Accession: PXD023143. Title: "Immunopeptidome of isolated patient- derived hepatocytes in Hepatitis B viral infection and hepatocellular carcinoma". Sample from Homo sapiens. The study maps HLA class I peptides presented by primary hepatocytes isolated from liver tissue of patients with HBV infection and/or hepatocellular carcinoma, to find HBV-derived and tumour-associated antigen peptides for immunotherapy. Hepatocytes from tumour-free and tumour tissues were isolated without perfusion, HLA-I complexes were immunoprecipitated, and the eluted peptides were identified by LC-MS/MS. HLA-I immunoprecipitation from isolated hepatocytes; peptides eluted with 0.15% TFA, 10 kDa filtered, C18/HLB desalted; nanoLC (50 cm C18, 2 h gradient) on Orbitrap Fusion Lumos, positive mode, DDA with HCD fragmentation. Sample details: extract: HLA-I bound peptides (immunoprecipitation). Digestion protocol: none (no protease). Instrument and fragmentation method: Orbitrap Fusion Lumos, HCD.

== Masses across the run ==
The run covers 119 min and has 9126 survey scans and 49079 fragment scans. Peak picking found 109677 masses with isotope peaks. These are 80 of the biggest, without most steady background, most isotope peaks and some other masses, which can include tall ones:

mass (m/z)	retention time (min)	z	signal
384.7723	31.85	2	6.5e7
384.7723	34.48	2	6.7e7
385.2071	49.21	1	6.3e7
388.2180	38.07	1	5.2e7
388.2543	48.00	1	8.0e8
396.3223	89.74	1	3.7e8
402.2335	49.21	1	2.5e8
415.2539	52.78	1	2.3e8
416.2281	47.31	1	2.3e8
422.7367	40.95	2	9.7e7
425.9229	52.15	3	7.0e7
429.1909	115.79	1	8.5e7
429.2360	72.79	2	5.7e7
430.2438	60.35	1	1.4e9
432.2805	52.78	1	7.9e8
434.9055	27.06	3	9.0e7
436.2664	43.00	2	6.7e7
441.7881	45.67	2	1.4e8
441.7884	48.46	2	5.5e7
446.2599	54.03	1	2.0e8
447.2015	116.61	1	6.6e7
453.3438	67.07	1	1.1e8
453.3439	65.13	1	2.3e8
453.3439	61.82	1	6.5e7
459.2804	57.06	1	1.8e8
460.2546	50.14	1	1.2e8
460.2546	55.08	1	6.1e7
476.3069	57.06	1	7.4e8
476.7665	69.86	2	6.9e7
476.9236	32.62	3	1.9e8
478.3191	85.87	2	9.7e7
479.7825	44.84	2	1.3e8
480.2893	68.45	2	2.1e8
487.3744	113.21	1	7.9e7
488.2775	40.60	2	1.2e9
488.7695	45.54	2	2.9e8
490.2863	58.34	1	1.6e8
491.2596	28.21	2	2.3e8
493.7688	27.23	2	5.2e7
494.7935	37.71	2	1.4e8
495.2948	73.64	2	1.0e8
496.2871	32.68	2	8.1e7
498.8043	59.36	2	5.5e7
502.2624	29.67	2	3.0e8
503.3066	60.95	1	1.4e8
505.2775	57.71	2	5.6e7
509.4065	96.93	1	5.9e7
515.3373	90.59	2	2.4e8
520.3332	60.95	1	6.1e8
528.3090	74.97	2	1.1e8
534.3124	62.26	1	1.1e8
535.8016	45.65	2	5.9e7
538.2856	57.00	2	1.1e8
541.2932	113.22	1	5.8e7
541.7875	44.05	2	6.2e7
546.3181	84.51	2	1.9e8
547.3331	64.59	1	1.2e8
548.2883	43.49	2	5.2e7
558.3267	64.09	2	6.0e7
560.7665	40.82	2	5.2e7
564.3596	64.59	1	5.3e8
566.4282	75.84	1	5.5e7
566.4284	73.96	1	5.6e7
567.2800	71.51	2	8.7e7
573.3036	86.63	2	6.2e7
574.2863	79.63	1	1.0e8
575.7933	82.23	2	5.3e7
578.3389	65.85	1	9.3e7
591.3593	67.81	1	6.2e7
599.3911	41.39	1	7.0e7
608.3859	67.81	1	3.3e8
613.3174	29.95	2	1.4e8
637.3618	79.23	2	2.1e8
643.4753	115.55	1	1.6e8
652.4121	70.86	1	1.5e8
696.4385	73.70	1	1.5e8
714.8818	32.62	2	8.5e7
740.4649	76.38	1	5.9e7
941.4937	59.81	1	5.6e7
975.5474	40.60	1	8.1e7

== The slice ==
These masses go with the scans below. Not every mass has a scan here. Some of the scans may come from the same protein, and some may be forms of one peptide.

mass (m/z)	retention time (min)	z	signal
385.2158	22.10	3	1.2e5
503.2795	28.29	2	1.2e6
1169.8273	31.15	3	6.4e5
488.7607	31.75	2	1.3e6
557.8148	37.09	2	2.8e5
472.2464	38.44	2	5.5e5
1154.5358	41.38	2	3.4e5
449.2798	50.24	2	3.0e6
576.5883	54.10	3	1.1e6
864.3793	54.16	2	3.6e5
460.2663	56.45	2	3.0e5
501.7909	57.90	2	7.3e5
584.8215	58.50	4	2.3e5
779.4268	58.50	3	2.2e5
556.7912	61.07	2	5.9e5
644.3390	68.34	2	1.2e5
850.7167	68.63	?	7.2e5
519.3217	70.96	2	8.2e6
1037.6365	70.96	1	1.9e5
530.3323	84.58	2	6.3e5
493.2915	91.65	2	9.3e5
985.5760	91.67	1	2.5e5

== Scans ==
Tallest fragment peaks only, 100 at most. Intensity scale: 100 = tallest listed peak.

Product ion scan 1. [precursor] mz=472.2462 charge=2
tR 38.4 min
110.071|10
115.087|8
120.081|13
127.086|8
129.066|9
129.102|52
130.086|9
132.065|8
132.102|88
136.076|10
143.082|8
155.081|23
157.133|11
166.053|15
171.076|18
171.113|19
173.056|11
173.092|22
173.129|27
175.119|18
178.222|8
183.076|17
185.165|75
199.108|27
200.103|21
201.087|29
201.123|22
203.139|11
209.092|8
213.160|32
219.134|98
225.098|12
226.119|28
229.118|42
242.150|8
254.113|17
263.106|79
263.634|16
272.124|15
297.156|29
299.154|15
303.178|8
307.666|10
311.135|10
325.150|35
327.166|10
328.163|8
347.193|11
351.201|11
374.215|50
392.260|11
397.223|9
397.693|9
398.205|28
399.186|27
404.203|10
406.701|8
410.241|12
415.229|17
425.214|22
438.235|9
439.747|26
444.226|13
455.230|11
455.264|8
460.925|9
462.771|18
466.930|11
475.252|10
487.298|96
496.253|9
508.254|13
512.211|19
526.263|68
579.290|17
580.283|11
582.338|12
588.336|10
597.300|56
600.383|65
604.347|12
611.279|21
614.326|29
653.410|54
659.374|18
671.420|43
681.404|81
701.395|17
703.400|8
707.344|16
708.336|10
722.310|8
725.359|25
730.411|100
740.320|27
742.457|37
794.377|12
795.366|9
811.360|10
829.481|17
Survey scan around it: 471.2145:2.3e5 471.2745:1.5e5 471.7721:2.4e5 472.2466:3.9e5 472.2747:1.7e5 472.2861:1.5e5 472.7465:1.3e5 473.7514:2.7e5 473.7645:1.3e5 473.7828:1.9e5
Suggested sequence: TPQAQAQSL
Posterior probability: 99%
Close rivals: n/a
Source protein: Protein PRRC2C (PRRC2C, Q9Y520)
Explained peaks:
219.134 → y2
132.102 → y1
526.263 → b5
597.300 → b6
297.156 → int. PQA
398.205 → b4
199.108 → b2
725.359 → b7
201.123 → y2-H2O
425.214 → int. PQAQ
171.113 → a2
579.290 → b6-H2O
707.344 → b7-H2O
508.254 → b5-H2O
794.377 → b8-H2O
347.193 → y3
327.166 → b3
708.336 → b7-NH3
795.366 → b8-NH3
496.253 → int. PQAQA
328.163 → int. QAQ

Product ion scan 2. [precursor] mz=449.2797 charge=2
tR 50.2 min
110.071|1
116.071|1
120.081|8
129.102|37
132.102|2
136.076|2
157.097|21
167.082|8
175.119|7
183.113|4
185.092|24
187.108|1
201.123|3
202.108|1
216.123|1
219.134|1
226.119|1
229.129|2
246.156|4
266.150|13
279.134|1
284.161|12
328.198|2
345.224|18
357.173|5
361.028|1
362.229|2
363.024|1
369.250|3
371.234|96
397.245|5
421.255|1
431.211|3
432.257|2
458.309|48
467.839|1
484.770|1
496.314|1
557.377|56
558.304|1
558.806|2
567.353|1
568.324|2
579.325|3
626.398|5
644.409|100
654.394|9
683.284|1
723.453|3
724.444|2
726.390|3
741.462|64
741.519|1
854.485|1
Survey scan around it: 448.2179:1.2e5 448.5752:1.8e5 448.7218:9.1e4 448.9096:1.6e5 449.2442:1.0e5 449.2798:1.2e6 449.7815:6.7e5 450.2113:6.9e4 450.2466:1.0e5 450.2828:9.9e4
Suggested sequence: GVPSVIVAR
Posterior probability: 99%
Close rivals: n/a
Source protein: Liver carboxylesterase 1 (CES1, P23141)
Explained peaks:
644.409 → y6
371.234 → y7^2+
741.462 → y7
557.377 → y5
458.309 → y4
129.102 → a2
185.092 → int. PS
157.097 → b2
345.224 → y3
266.150 → int. VPS-H2O
284.161 → int. VPS
167.082 → int. PS-H2O
175.119 → y1
397.245 → int. PSVI
626.398 → y6-H2O
246.156 → y2
362.229 → y7-H2O^2+
229.129 → y2-NH3
328.198 → y3-NH3
496.314 → int. PSVIV
187.108 → int. SV
567.353 → int. PSVIVA

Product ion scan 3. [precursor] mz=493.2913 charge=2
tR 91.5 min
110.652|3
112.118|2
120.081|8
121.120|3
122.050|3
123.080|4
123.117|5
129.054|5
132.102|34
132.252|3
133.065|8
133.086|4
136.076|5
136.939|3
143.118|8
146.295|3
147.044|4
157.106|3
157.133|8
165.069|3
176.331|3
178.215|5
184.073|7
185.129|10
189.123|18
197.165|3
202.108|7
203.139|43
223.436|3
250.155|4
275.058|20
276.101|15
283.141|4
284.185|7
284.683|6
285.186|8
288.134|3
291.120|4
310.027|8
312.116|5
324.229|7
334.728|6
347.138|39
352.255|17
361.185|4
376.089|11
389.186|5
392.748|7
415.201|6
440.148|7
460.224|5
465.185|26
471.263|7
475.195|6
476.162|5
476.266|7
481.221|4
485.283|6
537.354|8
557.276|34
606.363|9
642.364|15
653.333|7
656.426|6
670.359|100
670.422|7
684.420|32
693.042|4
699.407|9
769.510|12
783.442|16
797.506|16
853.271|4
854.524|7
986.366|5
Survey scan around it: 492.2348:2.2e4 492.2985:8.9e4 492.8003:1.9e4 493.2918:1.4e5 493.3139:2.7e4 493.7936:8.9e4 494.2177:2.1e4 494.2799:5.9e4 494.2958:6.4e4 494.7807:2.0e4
Suggested sequence: M[Oxidation]QAPLLIAL
Posterior probability: 95%
Close rivals: n/a
Source protein: Ganglioside GM2 activator (GM2A, P17900)
Explained peaks:
670.359 → b6
203.139 → y2
347.138 → b3
557.276 → b5
132.102 → y1
783.442 → b7
276.101 → b2
642.364 → a6
185.129 → y2-H2O
606.363 → b6-CH4SO
653.333 → b6-NH3
324.229 → int. PLL
283.141 → b3-CH4SO

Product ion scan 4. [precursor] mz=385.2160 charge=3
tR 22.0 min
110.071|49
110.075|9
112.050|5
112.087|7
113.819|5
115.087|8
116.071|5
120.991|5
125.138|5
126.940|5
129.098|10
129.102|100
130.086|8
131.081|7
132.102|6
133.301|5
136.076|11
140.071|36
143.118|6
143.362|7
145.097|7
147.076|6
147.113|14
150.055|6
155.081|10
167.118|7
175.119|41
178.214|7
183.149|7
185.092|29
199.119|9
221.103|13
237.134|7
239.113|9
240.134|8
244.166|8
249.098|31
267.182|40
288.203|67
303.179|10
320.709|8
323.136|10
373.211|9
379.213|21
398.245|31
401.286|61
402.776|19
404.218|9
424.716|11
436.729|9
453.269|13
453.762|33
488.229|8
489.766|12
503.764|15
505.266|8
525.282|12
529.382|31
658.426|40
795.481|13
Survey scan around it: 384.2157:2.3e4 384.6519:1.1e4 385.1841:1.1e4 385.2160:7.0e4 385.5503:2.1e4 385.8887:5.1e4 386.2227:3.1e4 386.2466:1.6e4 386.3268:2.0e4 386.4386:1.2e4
Suggested sequence: ETQHEKILR
Posterior probability: 99%
Close rivals: n/a
Source protein: 26S proteasome non-ATPase regulatory subunit 1 (PSMD1, Q99460)
Explained peaks:
288.203 → y2
401.286 → y3
110.071 → immonium H
175.119 → y1
658.426 → y5
453.762 → y7-NH3^2+
398.245 → y6^2+
529.382 → y4
379.213 → precursor-H2O^3+
453.269 → y7-H2O^2+
795.481 → y6
424.716 → b7-H2O^2+
320.709 → y5-H2O^2+
112.087 → immonium R-NH3

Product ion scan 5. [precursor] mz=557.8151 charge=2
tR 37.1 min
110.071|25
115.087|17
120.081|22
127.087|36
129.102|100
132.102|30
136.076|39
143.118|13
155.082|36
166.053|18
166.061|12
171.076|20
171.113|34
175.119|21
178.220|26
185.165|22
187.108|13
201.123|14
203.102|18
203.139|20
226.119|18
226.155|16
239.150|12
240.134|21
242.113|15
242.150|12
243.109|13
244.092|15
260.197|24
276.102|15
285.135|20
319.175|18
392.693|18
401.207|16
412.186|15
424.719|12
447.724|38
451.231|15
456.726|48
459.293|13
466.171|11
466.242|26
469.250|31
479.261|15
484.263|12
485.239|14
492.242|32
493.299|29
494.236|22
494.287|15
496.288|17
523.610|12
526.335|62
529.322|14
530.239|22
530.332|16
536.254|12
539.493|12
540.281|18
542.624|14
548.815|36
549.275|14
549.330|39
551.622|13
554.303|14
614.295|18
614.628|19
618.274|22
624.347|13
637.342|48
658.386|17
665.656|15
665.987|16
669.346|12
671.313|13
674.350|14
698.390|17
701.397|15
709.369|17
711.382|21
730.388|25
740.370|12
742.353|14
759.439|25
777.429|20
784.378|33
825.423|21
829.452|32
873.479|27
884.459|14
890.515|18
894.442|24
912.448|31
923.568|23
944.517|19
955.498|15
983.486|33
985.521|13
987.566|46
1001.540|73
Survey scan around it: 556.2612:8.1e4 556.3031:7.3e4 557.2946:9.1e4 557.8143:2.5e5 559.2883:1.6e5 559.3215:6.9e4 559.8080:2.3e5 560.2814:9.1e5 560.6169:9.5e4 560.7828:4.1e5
Suggested sequence: IGANTQAAQKL
Posterior probability: 99%
Close rivals: n/a
Source protein: Liver carboxylesterase 1 (CES1, P23141)
Explained peaks:
1001.540 → y10
171.113 → b2
132.102 → y1
873.479 → y8
759.439 → y7
260.197 → y2
944.517 → y9
658.386 → y6
709.369 → b8-H2O
530.332 → y5
143.118 → a2
459.293 → y4
242.150 → b3

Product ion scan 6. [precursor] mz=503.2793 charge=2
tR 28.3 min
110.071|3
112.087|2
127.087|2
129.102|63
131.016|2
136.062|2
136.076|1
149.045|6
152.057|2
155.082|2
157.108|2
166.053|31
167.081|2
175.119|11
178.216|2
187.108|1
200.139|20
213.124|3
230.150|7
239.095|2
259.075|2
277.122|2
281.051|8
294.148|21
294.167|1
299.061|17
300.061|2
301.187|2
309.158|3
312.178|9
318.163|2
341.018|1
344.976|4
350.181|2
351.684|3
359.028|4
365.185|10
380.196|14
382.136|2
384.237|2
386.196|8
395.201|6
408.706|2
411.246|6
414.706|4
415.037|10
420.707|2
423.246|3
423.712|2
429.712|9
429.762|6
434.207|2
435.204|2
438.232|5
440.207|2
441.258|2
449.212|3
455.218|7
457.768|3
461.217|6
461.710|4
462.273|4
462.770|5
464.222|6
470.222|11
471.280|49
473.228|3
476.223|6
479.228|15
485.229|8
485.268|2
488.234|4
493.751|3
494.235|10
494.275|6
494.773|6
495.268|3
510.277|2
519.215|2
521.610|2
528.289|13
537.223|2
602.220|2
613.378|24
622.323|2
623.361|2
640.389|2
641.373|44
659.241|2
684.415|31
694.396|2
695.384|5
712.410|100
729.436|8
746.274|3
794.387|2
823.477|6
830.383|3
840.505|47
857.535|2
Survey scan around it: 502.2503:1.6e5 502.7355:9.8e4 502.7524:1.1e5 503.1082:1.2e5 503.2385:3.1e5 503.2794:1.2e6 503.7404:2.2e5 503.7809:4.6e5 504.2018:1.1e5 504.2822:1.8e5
Suggested sequence: RNLGSIAKM[Oxidation]
Posterior probability: 99%
Close rivals: n/a
Source protein: Ras GTPase-activating-like protein IQGAP1 (IQGAP1, P46940)
Explained peaks:
712.410 → b7
471.280 → precursor-CH4SO^2+
840.505 → b8
641.373 → b6
166.053 → y1
684.415 → a7
613.378 → a6
294.148 → y2
528.289 → b5
365.185 → y3
230.150 → y2-CH4SO
494.773 → precursor-H2O^2+ isotope
494.275 → precursor-H2O^2+
823.477 → b8-NH3
695.384 → b7-NH3
423.246 → b4-H2O
277.122 → y2-NH3
301.187 → y3-CH4SO
441.258 → b4
694.396 → b7-H2O
623.361 → b6-H2O
622.323 → y6
384.237 → b3
510.277 → b5-H2O
112.087 → immonium R-NH3

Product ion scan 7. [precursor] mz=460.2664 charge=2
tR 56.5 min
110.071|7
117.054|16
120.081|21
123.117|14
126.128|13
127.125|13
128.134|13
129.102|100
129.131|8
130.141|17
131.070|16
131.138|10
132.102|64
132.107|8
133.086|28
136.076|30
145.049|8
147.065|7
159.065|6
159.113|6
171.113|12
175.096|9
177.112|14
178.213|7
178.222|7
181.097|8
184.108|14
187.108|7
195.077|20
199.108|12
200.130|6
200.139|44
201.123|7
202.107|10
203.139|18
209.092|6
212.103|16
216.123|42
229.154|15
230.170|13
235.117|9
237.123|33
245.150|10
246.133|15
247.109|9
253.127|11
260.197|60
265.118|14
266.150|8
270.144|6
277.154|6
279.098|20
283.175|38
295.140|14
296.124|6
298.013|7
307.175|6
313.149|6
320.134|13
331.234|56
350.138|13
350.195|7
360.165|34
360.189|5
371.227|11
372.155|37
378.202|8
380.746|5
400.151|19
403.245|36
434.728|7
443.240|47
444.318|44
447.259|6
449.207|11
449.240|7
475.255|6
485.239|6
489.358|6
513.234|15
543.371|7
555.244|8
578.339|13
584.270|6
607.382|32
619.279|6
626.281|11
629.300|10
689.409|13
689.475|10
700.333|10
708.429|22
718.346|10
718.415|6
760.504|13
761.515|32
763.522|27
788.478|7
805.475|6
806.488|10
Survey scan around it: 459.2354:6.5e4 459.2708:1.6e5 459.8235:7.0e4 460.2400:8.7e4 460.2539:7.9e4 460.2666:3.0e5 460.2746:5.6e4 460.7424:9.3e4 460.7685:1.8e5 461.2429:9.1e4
Suggested sequence: NPTYLAKL
Posterior probability: 99%
Close rivals: n/a
Source protein: Ras GTPase-activating-like protein IQGAP1 (IQGAP1, P46940)
Explained peaks:
132.102 → y1
260.197 → y2
331.234 → y3
444.318 → y4
403.245 → y7^2+
607.382 → y5
136.076 → immonium Y
708.429 → y6
195.077 → b2-NH3
212.103 → b2
184.108 → a2
295.140 → b3-H2O
378.202 → int. TYL
449.240 → int. TYLA
296.124 → b3-NH3
475.255 → int. PTYL
805.475 → y7
313.149 → b3
360.189 → int. TYL-H2O

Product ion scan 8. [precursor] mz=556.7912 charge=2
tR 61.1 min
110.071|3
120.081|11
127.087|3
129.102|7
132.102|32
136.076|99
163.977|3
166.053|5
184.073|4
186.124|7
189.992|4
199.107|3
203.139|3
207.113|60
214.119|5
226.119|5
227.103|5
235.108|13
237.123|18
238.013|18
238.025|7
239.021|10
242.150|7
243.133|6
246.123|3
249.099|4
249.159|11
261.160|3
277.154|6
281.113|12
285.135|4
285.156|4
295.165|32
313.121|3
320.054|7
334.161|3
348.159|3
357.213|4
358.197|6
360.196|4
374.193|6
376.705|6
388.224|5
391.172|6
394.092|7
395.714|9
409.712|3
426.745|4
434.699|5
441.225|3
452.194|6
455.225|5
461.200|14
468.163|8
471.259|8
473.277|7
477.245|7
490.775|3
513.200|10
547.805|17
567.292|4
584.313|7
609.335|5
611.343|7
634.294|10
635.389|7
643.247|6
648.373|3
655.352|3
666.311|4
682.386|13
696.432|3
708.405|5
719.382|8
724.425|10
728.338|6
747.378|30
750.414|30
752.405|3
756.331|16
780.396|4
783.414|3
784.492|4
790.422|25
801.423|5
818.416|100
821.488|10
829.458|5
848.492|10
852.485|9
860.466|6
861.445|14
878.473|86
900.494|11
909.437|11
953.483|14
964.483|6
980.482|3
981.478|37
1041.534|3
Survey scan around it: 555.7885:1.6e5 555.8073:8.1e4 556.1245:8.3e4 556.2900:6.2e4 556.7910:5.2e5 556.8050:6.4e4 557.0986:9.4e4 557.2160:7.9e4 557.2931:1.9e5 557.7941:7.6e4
Suggested sequence: AYQDRLAYL
Posterior probability: 99%
Close rivals: n/a
Source protein: Ras GTPase-activating-like protein IQGAP1 (IQGAP1, P46940)
Explained peaks:
818.416 → b7
136.076 → immonium Y
878.473 → y7
207.113 → a2
981.478 → b8
295.165 → y2
132.102 → y1
747.378 → b6
750.414 → y6
790.422 → a7
953.483 → a8
861.445 → y7-NH3
235.108 → b2
634.294 → b5
719.382 → a6
635.389 → y5
860.466 → y7-H2O
277.154 → y2-H2O
374.193 → b6^2+
409.712 → b7^2+
1041.534 → y8

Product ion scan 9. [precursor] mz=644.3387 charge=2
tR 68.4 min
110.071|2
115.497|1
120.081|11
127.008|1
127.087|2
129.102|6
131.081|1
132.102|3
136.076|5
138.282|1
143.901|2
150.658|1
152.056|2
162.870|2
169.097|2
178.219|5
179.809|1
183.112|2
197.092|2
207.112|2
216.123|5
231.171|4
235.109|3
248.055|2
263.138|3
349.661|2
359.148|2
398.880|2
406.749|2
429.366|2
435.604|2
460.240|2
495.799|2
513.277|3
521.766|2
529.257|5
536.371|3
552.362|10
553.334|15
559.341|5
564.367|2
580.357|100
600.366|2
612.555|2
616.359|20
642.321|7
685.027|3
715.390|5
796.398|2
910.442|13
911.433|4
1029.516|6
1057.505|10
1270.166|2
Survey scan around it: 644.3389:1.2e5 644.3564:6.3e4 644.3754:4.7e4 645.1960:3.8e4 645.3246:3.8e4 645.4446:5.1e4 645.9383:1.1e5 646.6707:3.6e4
Suggested sequence: NRLEEPGNFVL
Posterior probability: 99%
Close rivals: n/a
Source protein: Nesprin-2 (SYNE2, Q8WXH0)
Explained peaks:
910.442 → b8
120.081 → immonium F
1057.505 → b9
642.321 → b5
1029.516 → a9
529.257 → b9^2+
231.171 → y2
132.102 → y1
513.277 → b4
796.398 → b7

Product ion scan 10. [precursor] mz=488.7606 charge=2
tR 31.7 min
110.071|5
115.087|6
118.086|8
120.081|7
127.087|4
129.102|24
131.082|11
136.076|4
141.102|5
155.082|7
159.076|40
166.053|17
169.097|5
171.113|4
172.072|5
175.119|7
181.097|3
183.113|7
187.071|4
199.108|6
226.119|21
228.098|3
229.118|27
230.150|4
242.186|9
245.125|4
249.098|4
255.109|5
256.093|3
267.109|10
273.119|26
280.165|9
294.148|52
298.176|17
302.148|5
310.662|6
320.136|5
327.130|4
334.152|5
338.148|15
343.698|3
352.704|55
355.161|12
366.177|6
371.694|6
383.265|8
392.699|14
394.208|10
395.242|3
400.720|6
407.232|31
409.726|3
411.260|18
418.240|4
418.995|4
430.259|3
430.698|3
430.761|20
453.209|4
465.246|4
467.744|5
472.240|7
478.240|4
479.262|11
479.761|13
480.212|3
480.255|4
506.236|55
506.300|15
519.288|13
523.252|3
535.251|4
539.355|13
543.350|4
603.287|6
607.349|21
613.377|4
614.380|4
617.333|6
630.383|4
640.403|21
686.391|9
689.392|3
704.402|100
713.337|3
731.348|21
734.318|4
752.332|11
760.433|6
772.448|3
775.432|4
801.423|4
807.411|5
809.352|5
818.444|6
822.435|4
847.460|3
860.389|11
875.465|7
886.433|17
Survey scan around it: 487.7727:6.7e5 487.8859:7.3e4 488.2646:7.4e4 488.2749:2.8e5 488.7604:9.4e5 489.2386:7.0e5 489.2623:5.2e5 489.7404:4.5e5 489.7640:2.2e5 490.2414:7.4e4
Suggested sequence: TGNPTVIKM[Oxidation]
Posterior probability: 99%
Close rivals: n/a
Source protein: Ras GTPase-activating-like protein IQGAP1 (IQGAP1, P46940) (or a close relative)
Explained peaks:
704.402 → y6
352.704 → y6^2+
294.148 → y2
159.076 → b2
407.232 → y3
273.119 → b3
640.403 → y6-CH4SO
607.349 → y5
411.260 → int. PTVI
298.176 → int. PTV
166.053 → y1
506.300 → y4
539.355 → int. PTVIK
131.082 → a2
686.391 → y6-H2O
242.186 → int. IK
280.165 → int. PTV-H2O
875.465 → y8
818.444 → y7
400.720 → y7-H2O^2+
199.108 → int. PT
255.109 → b3-H2O
172.072 → int. GN
230.150 → y2-CH4SO
801.423 → y7-NH3
543.350 → y5-CH4SO
453.209 → b5-H2O
245.125 → a3
171.113 → int. PT-CO
343.698 → y6-H2O^2+
181.097 → int. PT-H2O
256.093 → b3-NH3
409.726 → y7^2+
Probably mixed in: EHAPAPQEV (2+), giving y1 118.086, b2 267.109, b3 338.148, y4 472.240, b5 506.236, b6 603.287, b7 731.348, b8 860.389

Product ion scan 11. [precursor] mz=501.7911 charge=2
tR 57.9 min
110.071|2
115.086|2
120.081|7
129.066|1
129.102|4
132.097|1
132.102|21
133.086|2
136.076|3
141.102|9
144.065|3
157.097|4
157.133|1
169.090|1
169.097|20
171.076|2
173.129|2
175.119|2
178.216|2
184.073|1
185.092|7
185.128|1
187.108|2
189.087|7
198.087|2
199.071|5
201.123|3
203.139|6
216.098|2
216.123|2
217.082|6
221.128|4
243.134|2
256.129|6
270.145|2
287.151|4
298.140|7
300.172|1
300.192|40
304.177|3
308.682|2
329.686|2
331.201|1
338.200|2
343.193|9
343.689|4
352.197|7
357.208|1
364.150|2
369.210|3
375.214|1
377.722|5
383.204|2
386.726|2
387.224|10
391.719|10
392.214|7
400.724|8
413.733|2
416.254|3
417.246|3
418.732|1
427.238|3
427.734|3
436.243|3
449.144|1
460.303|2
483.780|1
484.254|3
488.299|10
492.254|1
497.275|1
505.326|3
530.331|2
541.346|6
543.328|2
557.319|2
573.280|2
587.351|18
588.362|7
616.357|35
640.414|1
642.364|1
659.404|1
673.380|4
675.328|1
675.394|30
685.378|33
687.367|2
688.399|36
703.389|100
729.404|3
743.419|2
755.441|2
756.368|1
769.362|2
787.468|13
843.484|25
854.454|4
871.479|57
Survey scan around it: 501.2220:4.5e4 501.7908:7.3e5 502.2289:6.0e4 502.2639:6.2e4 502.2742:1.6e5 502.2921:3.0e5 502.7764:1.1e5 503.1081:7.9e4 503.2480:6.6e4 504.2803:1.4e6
Suggested sequence: FRALQSPAL
Posterior probability: 99%
Close rivals: n/a
Source protein: Ras GTPase-activating-like protein IQGAP1 (IQGAP1, P46940)
Explained peaks:
703.389 → b6
871.479 → b8
300.192 → y3
616.357 → b5
685.378 → b6-H2O
675.394 → a6
843.484 → a8
132.102 → y1
169.097 → int. PA
391.719 → b7-H2O^2+
387.224 → y4
488.299 → b4
141.102 → int. PA-CO
343.193 → b6-H2O^2+
400.724 → b7^2+
588.362 → a5
352.197 → b6^2+
120.081 → immonium F
185.092 → int. SP
392.214 → b7-NH3^2+
256.129 → int. SPA
203.139 → y2
287.151 → b2-NH3
157.097 → int. SP-CO
854.454 → b8-NH3
369.210 → y4-H2O
427.734 → b8-NH3^2+
304.177 → b2
427.238 → b8-H2O^2+
436.243 → b8^2+
216.098 → int. QS
308.682 → b5^2+
460.303 → a4
198.087 → int. QS-H2O
375.214 → b3
357.208 → b3-H2O
300.172 → b5-NH3^2+
497.275 → y5-H2O
185.128 → y2-H2O

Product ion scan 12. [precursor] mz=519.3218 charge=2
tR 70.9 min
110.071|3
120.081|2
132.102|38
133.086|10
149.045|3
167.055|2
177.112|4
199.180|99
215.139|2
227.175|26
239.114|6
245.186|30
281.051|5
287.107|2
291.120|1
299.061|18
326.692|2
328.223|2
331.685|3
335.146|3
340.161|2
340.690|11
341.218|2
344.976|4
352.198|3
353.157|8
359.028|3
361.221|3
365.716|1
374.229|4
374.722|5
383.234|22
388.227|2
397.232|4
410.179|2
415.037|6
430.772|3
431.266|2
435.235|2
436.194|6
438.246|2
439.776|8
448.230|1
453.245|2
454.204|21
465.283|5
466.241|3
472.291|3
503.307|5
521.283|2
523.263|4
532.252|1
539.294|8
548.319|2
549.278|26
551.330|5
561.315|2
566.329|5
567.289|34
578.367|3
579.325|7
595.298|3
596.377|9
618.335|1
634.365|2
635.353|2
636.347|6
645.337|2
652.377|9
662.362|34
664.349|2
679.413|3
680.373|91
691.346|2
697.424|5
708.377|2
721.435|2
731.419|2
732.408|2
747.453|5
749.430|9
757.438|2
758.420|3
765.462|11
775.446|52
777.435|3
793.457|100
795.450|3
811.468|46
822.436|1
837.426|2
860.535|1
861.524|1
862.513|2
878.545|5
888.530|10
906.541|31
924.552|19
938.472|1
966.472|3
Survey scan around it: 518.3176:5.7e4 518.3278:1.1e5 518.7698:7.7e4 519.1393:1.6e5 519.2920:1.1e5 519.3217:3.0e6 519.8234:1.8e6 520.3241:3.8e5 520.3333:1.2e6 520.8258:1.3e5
Suggested sequence: IINTHTLLL
Posterior probability: 99%
Close rivals: n/a
Source protein: Ras GTPase-activating-like protein IQGAP1 (IQGAP1, P46940)
Explained peaks:
793.457 → b7
199.180 → a2
680.373 → b6
775.446 → b7-H2O
811.468 → y7
132.102 → y1
662.362 → b6-H2O
906.541 → b8
245.186 → y2
227.175 → b2
454.204 → int. NTHT
924.552 → y8
765.462 → a7
340.690 → b6^2+
888.530 → b8-H2O
652.377 → a6
596.377 → y5
353.157 → int. NTH
579.325 → b5
239.114 → int. TH
697.424 → y6
878.545 → a8
465.283 → int. HTLL
551.330 → a5
397.232 → b7^2+
578.367 → y5-H2O
679.413 → y6-H2O
466.241 → int. INTH
335.146 → int. NTH-H2O
352.198 → int. HTL
331.685 → b6-H2O^2+
110.071 → immonium H
341.218 → b3
215.139 → int. TL
340.161 → int. THT
453.245 → int. THTL
388.227 → b7-H2O^2+
561.315 → b5-H2O
328.223 → int. TLL

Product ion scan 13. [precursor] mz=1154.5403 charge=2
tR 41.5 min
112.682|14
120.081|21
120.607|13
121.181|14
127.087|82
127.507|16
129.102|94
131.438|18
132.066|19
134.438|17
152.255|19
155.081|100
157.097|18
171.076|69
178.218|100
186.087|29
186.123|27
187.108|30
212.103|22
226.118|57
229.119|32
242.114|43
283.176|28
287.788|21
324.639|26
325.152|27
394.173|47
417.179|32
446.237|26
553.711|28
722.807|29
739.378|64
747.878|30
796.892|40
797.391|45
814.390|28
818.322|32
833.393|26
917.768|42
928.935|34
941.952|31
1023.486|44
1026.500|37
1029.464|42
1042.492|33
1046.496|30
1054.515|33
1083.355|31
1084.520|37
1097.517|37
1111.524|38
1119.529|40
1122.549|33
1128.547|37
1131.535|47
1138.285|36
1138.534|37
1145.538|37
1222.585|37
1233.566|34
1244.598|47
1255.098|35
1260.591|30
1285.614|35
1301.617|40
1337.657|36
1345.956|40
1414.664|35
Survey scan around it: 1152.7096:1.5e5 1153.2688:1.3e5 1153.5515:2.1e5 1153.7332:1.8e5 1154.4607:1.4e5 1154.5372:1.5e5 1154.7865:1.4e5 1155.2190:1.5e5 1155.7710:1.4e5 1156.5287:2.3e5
Suggested sequence: no confident match

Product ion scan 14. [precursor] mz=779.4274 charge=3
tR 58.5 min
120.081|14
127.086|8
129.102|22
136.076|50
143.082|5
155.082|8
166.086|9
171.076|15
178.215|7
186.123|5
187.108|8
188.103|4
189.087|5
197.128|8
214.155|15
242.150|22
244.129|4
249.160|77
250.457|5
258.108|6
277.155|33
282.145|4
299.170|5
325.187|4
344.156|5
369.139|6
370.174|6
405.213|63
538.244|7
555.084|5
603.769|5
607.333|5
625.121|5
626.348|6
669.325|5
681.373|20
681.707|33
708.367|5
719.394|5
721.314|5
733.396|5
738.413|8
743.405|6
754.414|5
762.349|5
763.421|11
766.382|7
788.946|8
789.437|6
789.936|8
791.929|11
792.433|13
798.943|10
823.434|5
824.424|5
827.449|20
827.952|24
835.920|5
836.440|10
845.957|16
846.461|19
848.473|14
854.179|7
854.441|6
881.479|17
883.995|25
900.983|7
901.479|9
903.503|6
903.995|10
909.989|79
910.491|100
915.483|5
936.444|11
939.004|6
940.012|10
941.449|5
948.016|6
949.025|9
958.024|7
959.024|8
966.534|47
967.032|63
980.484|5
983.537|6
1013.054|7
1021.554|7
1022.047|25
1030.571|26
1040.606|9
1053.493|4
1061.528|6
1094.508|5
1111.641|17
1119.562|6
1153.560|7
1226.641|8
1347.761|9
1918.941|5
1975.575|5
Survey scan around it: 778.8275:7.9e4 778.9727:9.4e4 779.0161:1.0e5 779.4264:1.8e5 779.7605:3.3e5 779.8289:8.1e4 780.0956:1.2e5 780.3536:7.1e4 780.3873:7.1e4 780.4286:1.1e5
Suggested sequence: YLQIGANTQAAQKLKDKEVAF
Posterior probability: 99%
Close rivals: n/a
Source protein: Liver carboxylesterase 1 (CES1, P23141)
Explained peaks:
910.491 → y17^2+ isotope
909.989 → y17^2+
249.160 → a2
405.213 → b3
967.032 → y18^2+ isotope
136.076 → immonium Y
966.534 → y18^2+
277.155 → b2
1030.571 → y19^2+
1022.047 → y19-NH3^2+
242.150 → int. IGA
846.461 → y15^2+ isotope
881.479 → y16^2+
845.957 → y15^2+
120.081 → immonium F
836.440 → y7
1347.761 → y12
901.479 → y17-NH3^2+
166.086 → y1
788.946 → y14^2+
738.413 → y13^2+
1021.554 → y19-H2O^2+
900.983 → y17-H2O^2+
958.024 → y18-NH3^2+
344.156 → int. NTQ
708.367 → y6
299.170 → int. QIG

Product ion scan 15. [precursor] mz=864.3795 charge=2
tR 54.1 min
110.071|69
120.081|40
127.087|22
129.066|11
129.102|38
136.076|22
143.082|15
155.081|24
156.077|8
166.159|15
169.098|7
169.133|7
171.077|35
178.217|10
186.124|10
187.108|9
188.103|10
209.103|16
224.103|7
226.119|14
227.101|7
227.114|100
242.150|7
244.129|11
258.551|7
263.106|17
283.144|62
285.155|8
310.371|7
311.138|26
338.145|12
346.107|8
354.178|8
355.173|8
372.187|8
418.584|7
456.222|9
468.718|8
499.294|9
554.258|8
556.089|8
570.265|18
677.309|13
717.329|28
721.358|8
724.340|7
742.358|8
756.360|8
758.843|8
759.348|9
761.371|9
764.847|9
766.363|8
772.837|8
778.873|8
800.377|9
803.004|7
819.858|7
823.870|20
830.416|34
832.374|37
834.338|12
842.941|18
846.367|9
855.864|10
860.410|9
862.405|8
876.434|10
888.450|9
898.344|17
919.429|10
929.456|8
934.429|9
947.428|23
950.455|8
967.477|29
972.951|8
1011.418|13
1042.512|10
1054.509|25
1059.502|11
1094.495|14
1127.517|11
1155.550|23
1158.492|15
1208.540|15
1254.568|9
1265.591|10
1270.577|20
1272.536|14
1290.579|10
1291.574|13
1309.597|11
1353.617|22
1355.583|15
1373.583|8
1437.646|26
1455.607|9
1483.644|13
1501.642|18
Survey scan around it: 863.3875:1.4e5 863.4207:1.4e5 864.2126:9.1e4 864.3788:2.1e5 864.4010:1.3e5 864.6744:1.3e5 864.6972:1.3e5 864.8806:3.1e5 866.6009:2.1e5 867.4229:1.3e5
Suggested sequence: FYM[Oxidation]DTSHLFNTQHA
Posterior probability: 99%
Close rivals: n/a
Source protein: Protein PRRC2C (PRRC2C, Q9Y520)
Explained peaks:
227.114 → y2
110.071 → immonium H
283.144 → a2
120.081 → immonium F
832.374 → precursor-CH4SO^2+
830.416 → y7
967.477 → y8
717.329 → y6
1437.646 → b12-CH4SO
311.138 → b2
1054.509 → y9
1155.550 → y10
947.428 → b8-CH4SO
136.076 → immonium Y
1353.617 → y12-CH4SO
1270.577 → y11
570.265 → y5
1501.642 → b12
898.344 → b7
209.103 → y2-H2O
1208.540 → b10-CH4SO
1158.492 → b9
1355.583 → b11-H2O
1094.495 → b9-CH4SO
1272.536 → b10
1483.644 → b12-H2O
1011.418 → b8
834.338 → b7-CH4SO
338.145 → y3-NH3
855.864 → precursor-NH3^2+
456.222 → y4
950.455 → y8-NH3
355.173 → y3
1373.583 → b11
819.858 → b13^2+

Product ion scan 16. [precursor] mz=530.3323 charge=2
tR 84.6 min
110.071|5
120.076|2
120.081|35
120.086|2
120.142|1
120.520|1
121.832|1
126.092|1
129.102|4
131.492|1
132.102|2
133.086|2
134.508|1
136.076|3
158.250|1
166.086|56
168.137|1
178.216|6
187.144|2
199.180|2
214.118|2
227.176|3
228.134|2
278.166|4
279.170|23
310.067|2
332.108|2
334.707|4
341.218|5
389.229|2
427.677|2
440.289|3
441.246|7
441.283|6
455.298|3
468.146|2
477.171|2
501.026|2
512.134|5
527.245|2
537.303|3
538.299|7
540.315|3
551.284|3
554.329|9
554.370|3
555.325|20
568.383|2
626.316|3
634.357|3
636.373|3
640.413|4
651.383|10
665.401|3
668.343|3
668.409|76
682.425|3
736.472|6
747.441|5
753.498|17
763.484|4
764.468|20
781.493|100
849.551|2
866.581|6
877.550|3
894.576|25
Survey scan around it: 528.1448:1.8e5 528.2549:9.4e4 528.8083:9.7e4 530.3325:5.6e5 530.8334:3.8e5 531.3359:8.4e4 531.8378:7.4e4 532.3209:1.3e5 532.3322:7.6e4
Suggested sequence: KVNVNLLIF
Posterior probability: 99%
Close rivals: n/a
Source protein: Ras GTPase-activating-like protein IQGAP1 (IQGAP1, P46940) (or a close relative)
Explained peaks:
781.493 → b7
668.409 → b6
166.086 → y1
120.081 → immonium F
894.576 → b8
279.170 → y2
555.325 → b5
764.468 → b7-NH3
753.498 → a7
651.383 → b6-NH3
538.299 → b5-NH3
441.246 → int. NVNL
441.283 → b4
866.581 → a8
341.218 → int. NLL
334.707 → b6^2+
278.166 → b5^2+
763.484 → b7-H2O
640.413 → a6
440.289 → int. VNLL
227.176 → int. LL
877.550 → b8-NH3
228.134 → int. NL
214.118 → int. VN
199.180 → int. LL-CO

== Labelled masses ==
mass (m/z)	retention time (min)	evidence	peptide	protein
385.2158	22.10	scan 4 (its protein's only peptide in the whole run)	ETQHEKILR	PSMD1 (rests on one peptide)
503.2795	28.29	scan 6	RNLGSIAKM[Oxidation]	IQGAP1
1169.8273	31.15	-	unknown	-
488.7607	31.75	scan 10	TGNPTVIKM[Oxidation]	IQGAP1 (or a close relative)
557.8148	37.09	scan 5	IGANTQAAQKL	CES1
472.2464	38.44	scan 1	TPQAQAQSL	PRRC2C
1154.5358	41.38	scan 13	unknown	-
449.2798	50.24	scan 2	GVPSVIVAR	CES1
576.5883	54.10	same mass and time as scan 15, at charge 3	FYM[Oxidation]DTSHLFNTQHA	PRRC2C
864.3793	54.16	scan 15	FYM[Oxidation]DTSHLFNTQHA	PRRC2C
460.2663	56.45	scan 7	NPTYLAKL	IQGAP1
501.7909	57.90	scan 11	FRALQSPAL	IQGAP1
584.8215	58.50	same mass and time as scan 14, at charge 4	YLQIGANTQAAQKLKDKEVAF	CES1
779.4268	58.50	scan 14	YLQIGANTQAAQKLKDKEVAF	CES1
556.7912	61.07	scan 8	AYQDRLAYL	IQGAP1
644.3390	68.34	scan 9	NRLEEPGNFVL	SYNE2
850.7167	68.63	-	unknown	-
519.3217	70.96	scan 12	IINTHTLLL	IQGAP1
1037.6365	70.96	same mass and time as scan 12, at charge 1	IINTHTLLL	IQGAP1
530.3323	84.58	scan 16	KVNVNLLIF	IQGAP1 (or a close relative)
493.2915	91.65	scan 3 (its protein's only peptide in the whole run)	M[Oxidation]QAPLLIAL	GM2A (rests on one peptide)
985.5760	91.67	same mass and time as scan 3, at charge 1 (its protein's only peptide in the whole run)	M[Oxidation]QAPLLIAL	GM2A (rests on one peptide)

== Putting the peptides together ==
- Scans 1 and 15: 2 peptides of Protein PRRC2C (PRRC2C, Q9Y520). These scans cover residues 2390-2403 and 2618-2626 of its 2896 residues.
- Scans 2, 5 and 14: 3 peptides of Liver carboxylesterase 1 (CES1, P23141). These scans cover residues 427-435 and 526-546 of its 567 residues.
- Scans 6, 7, 8, 10, 11, 12 and 16: 7 peptides of Ras GTPase-activating-like protein IQGAP1 (IQGAP1, P46940). These scans cover residues 325-333, 794-802, 982-989, 1046-1054, 1223-1231, 1302-1310 and 1640-1648 of its 1657 residues. 2 of the peptides could also come from a close relative.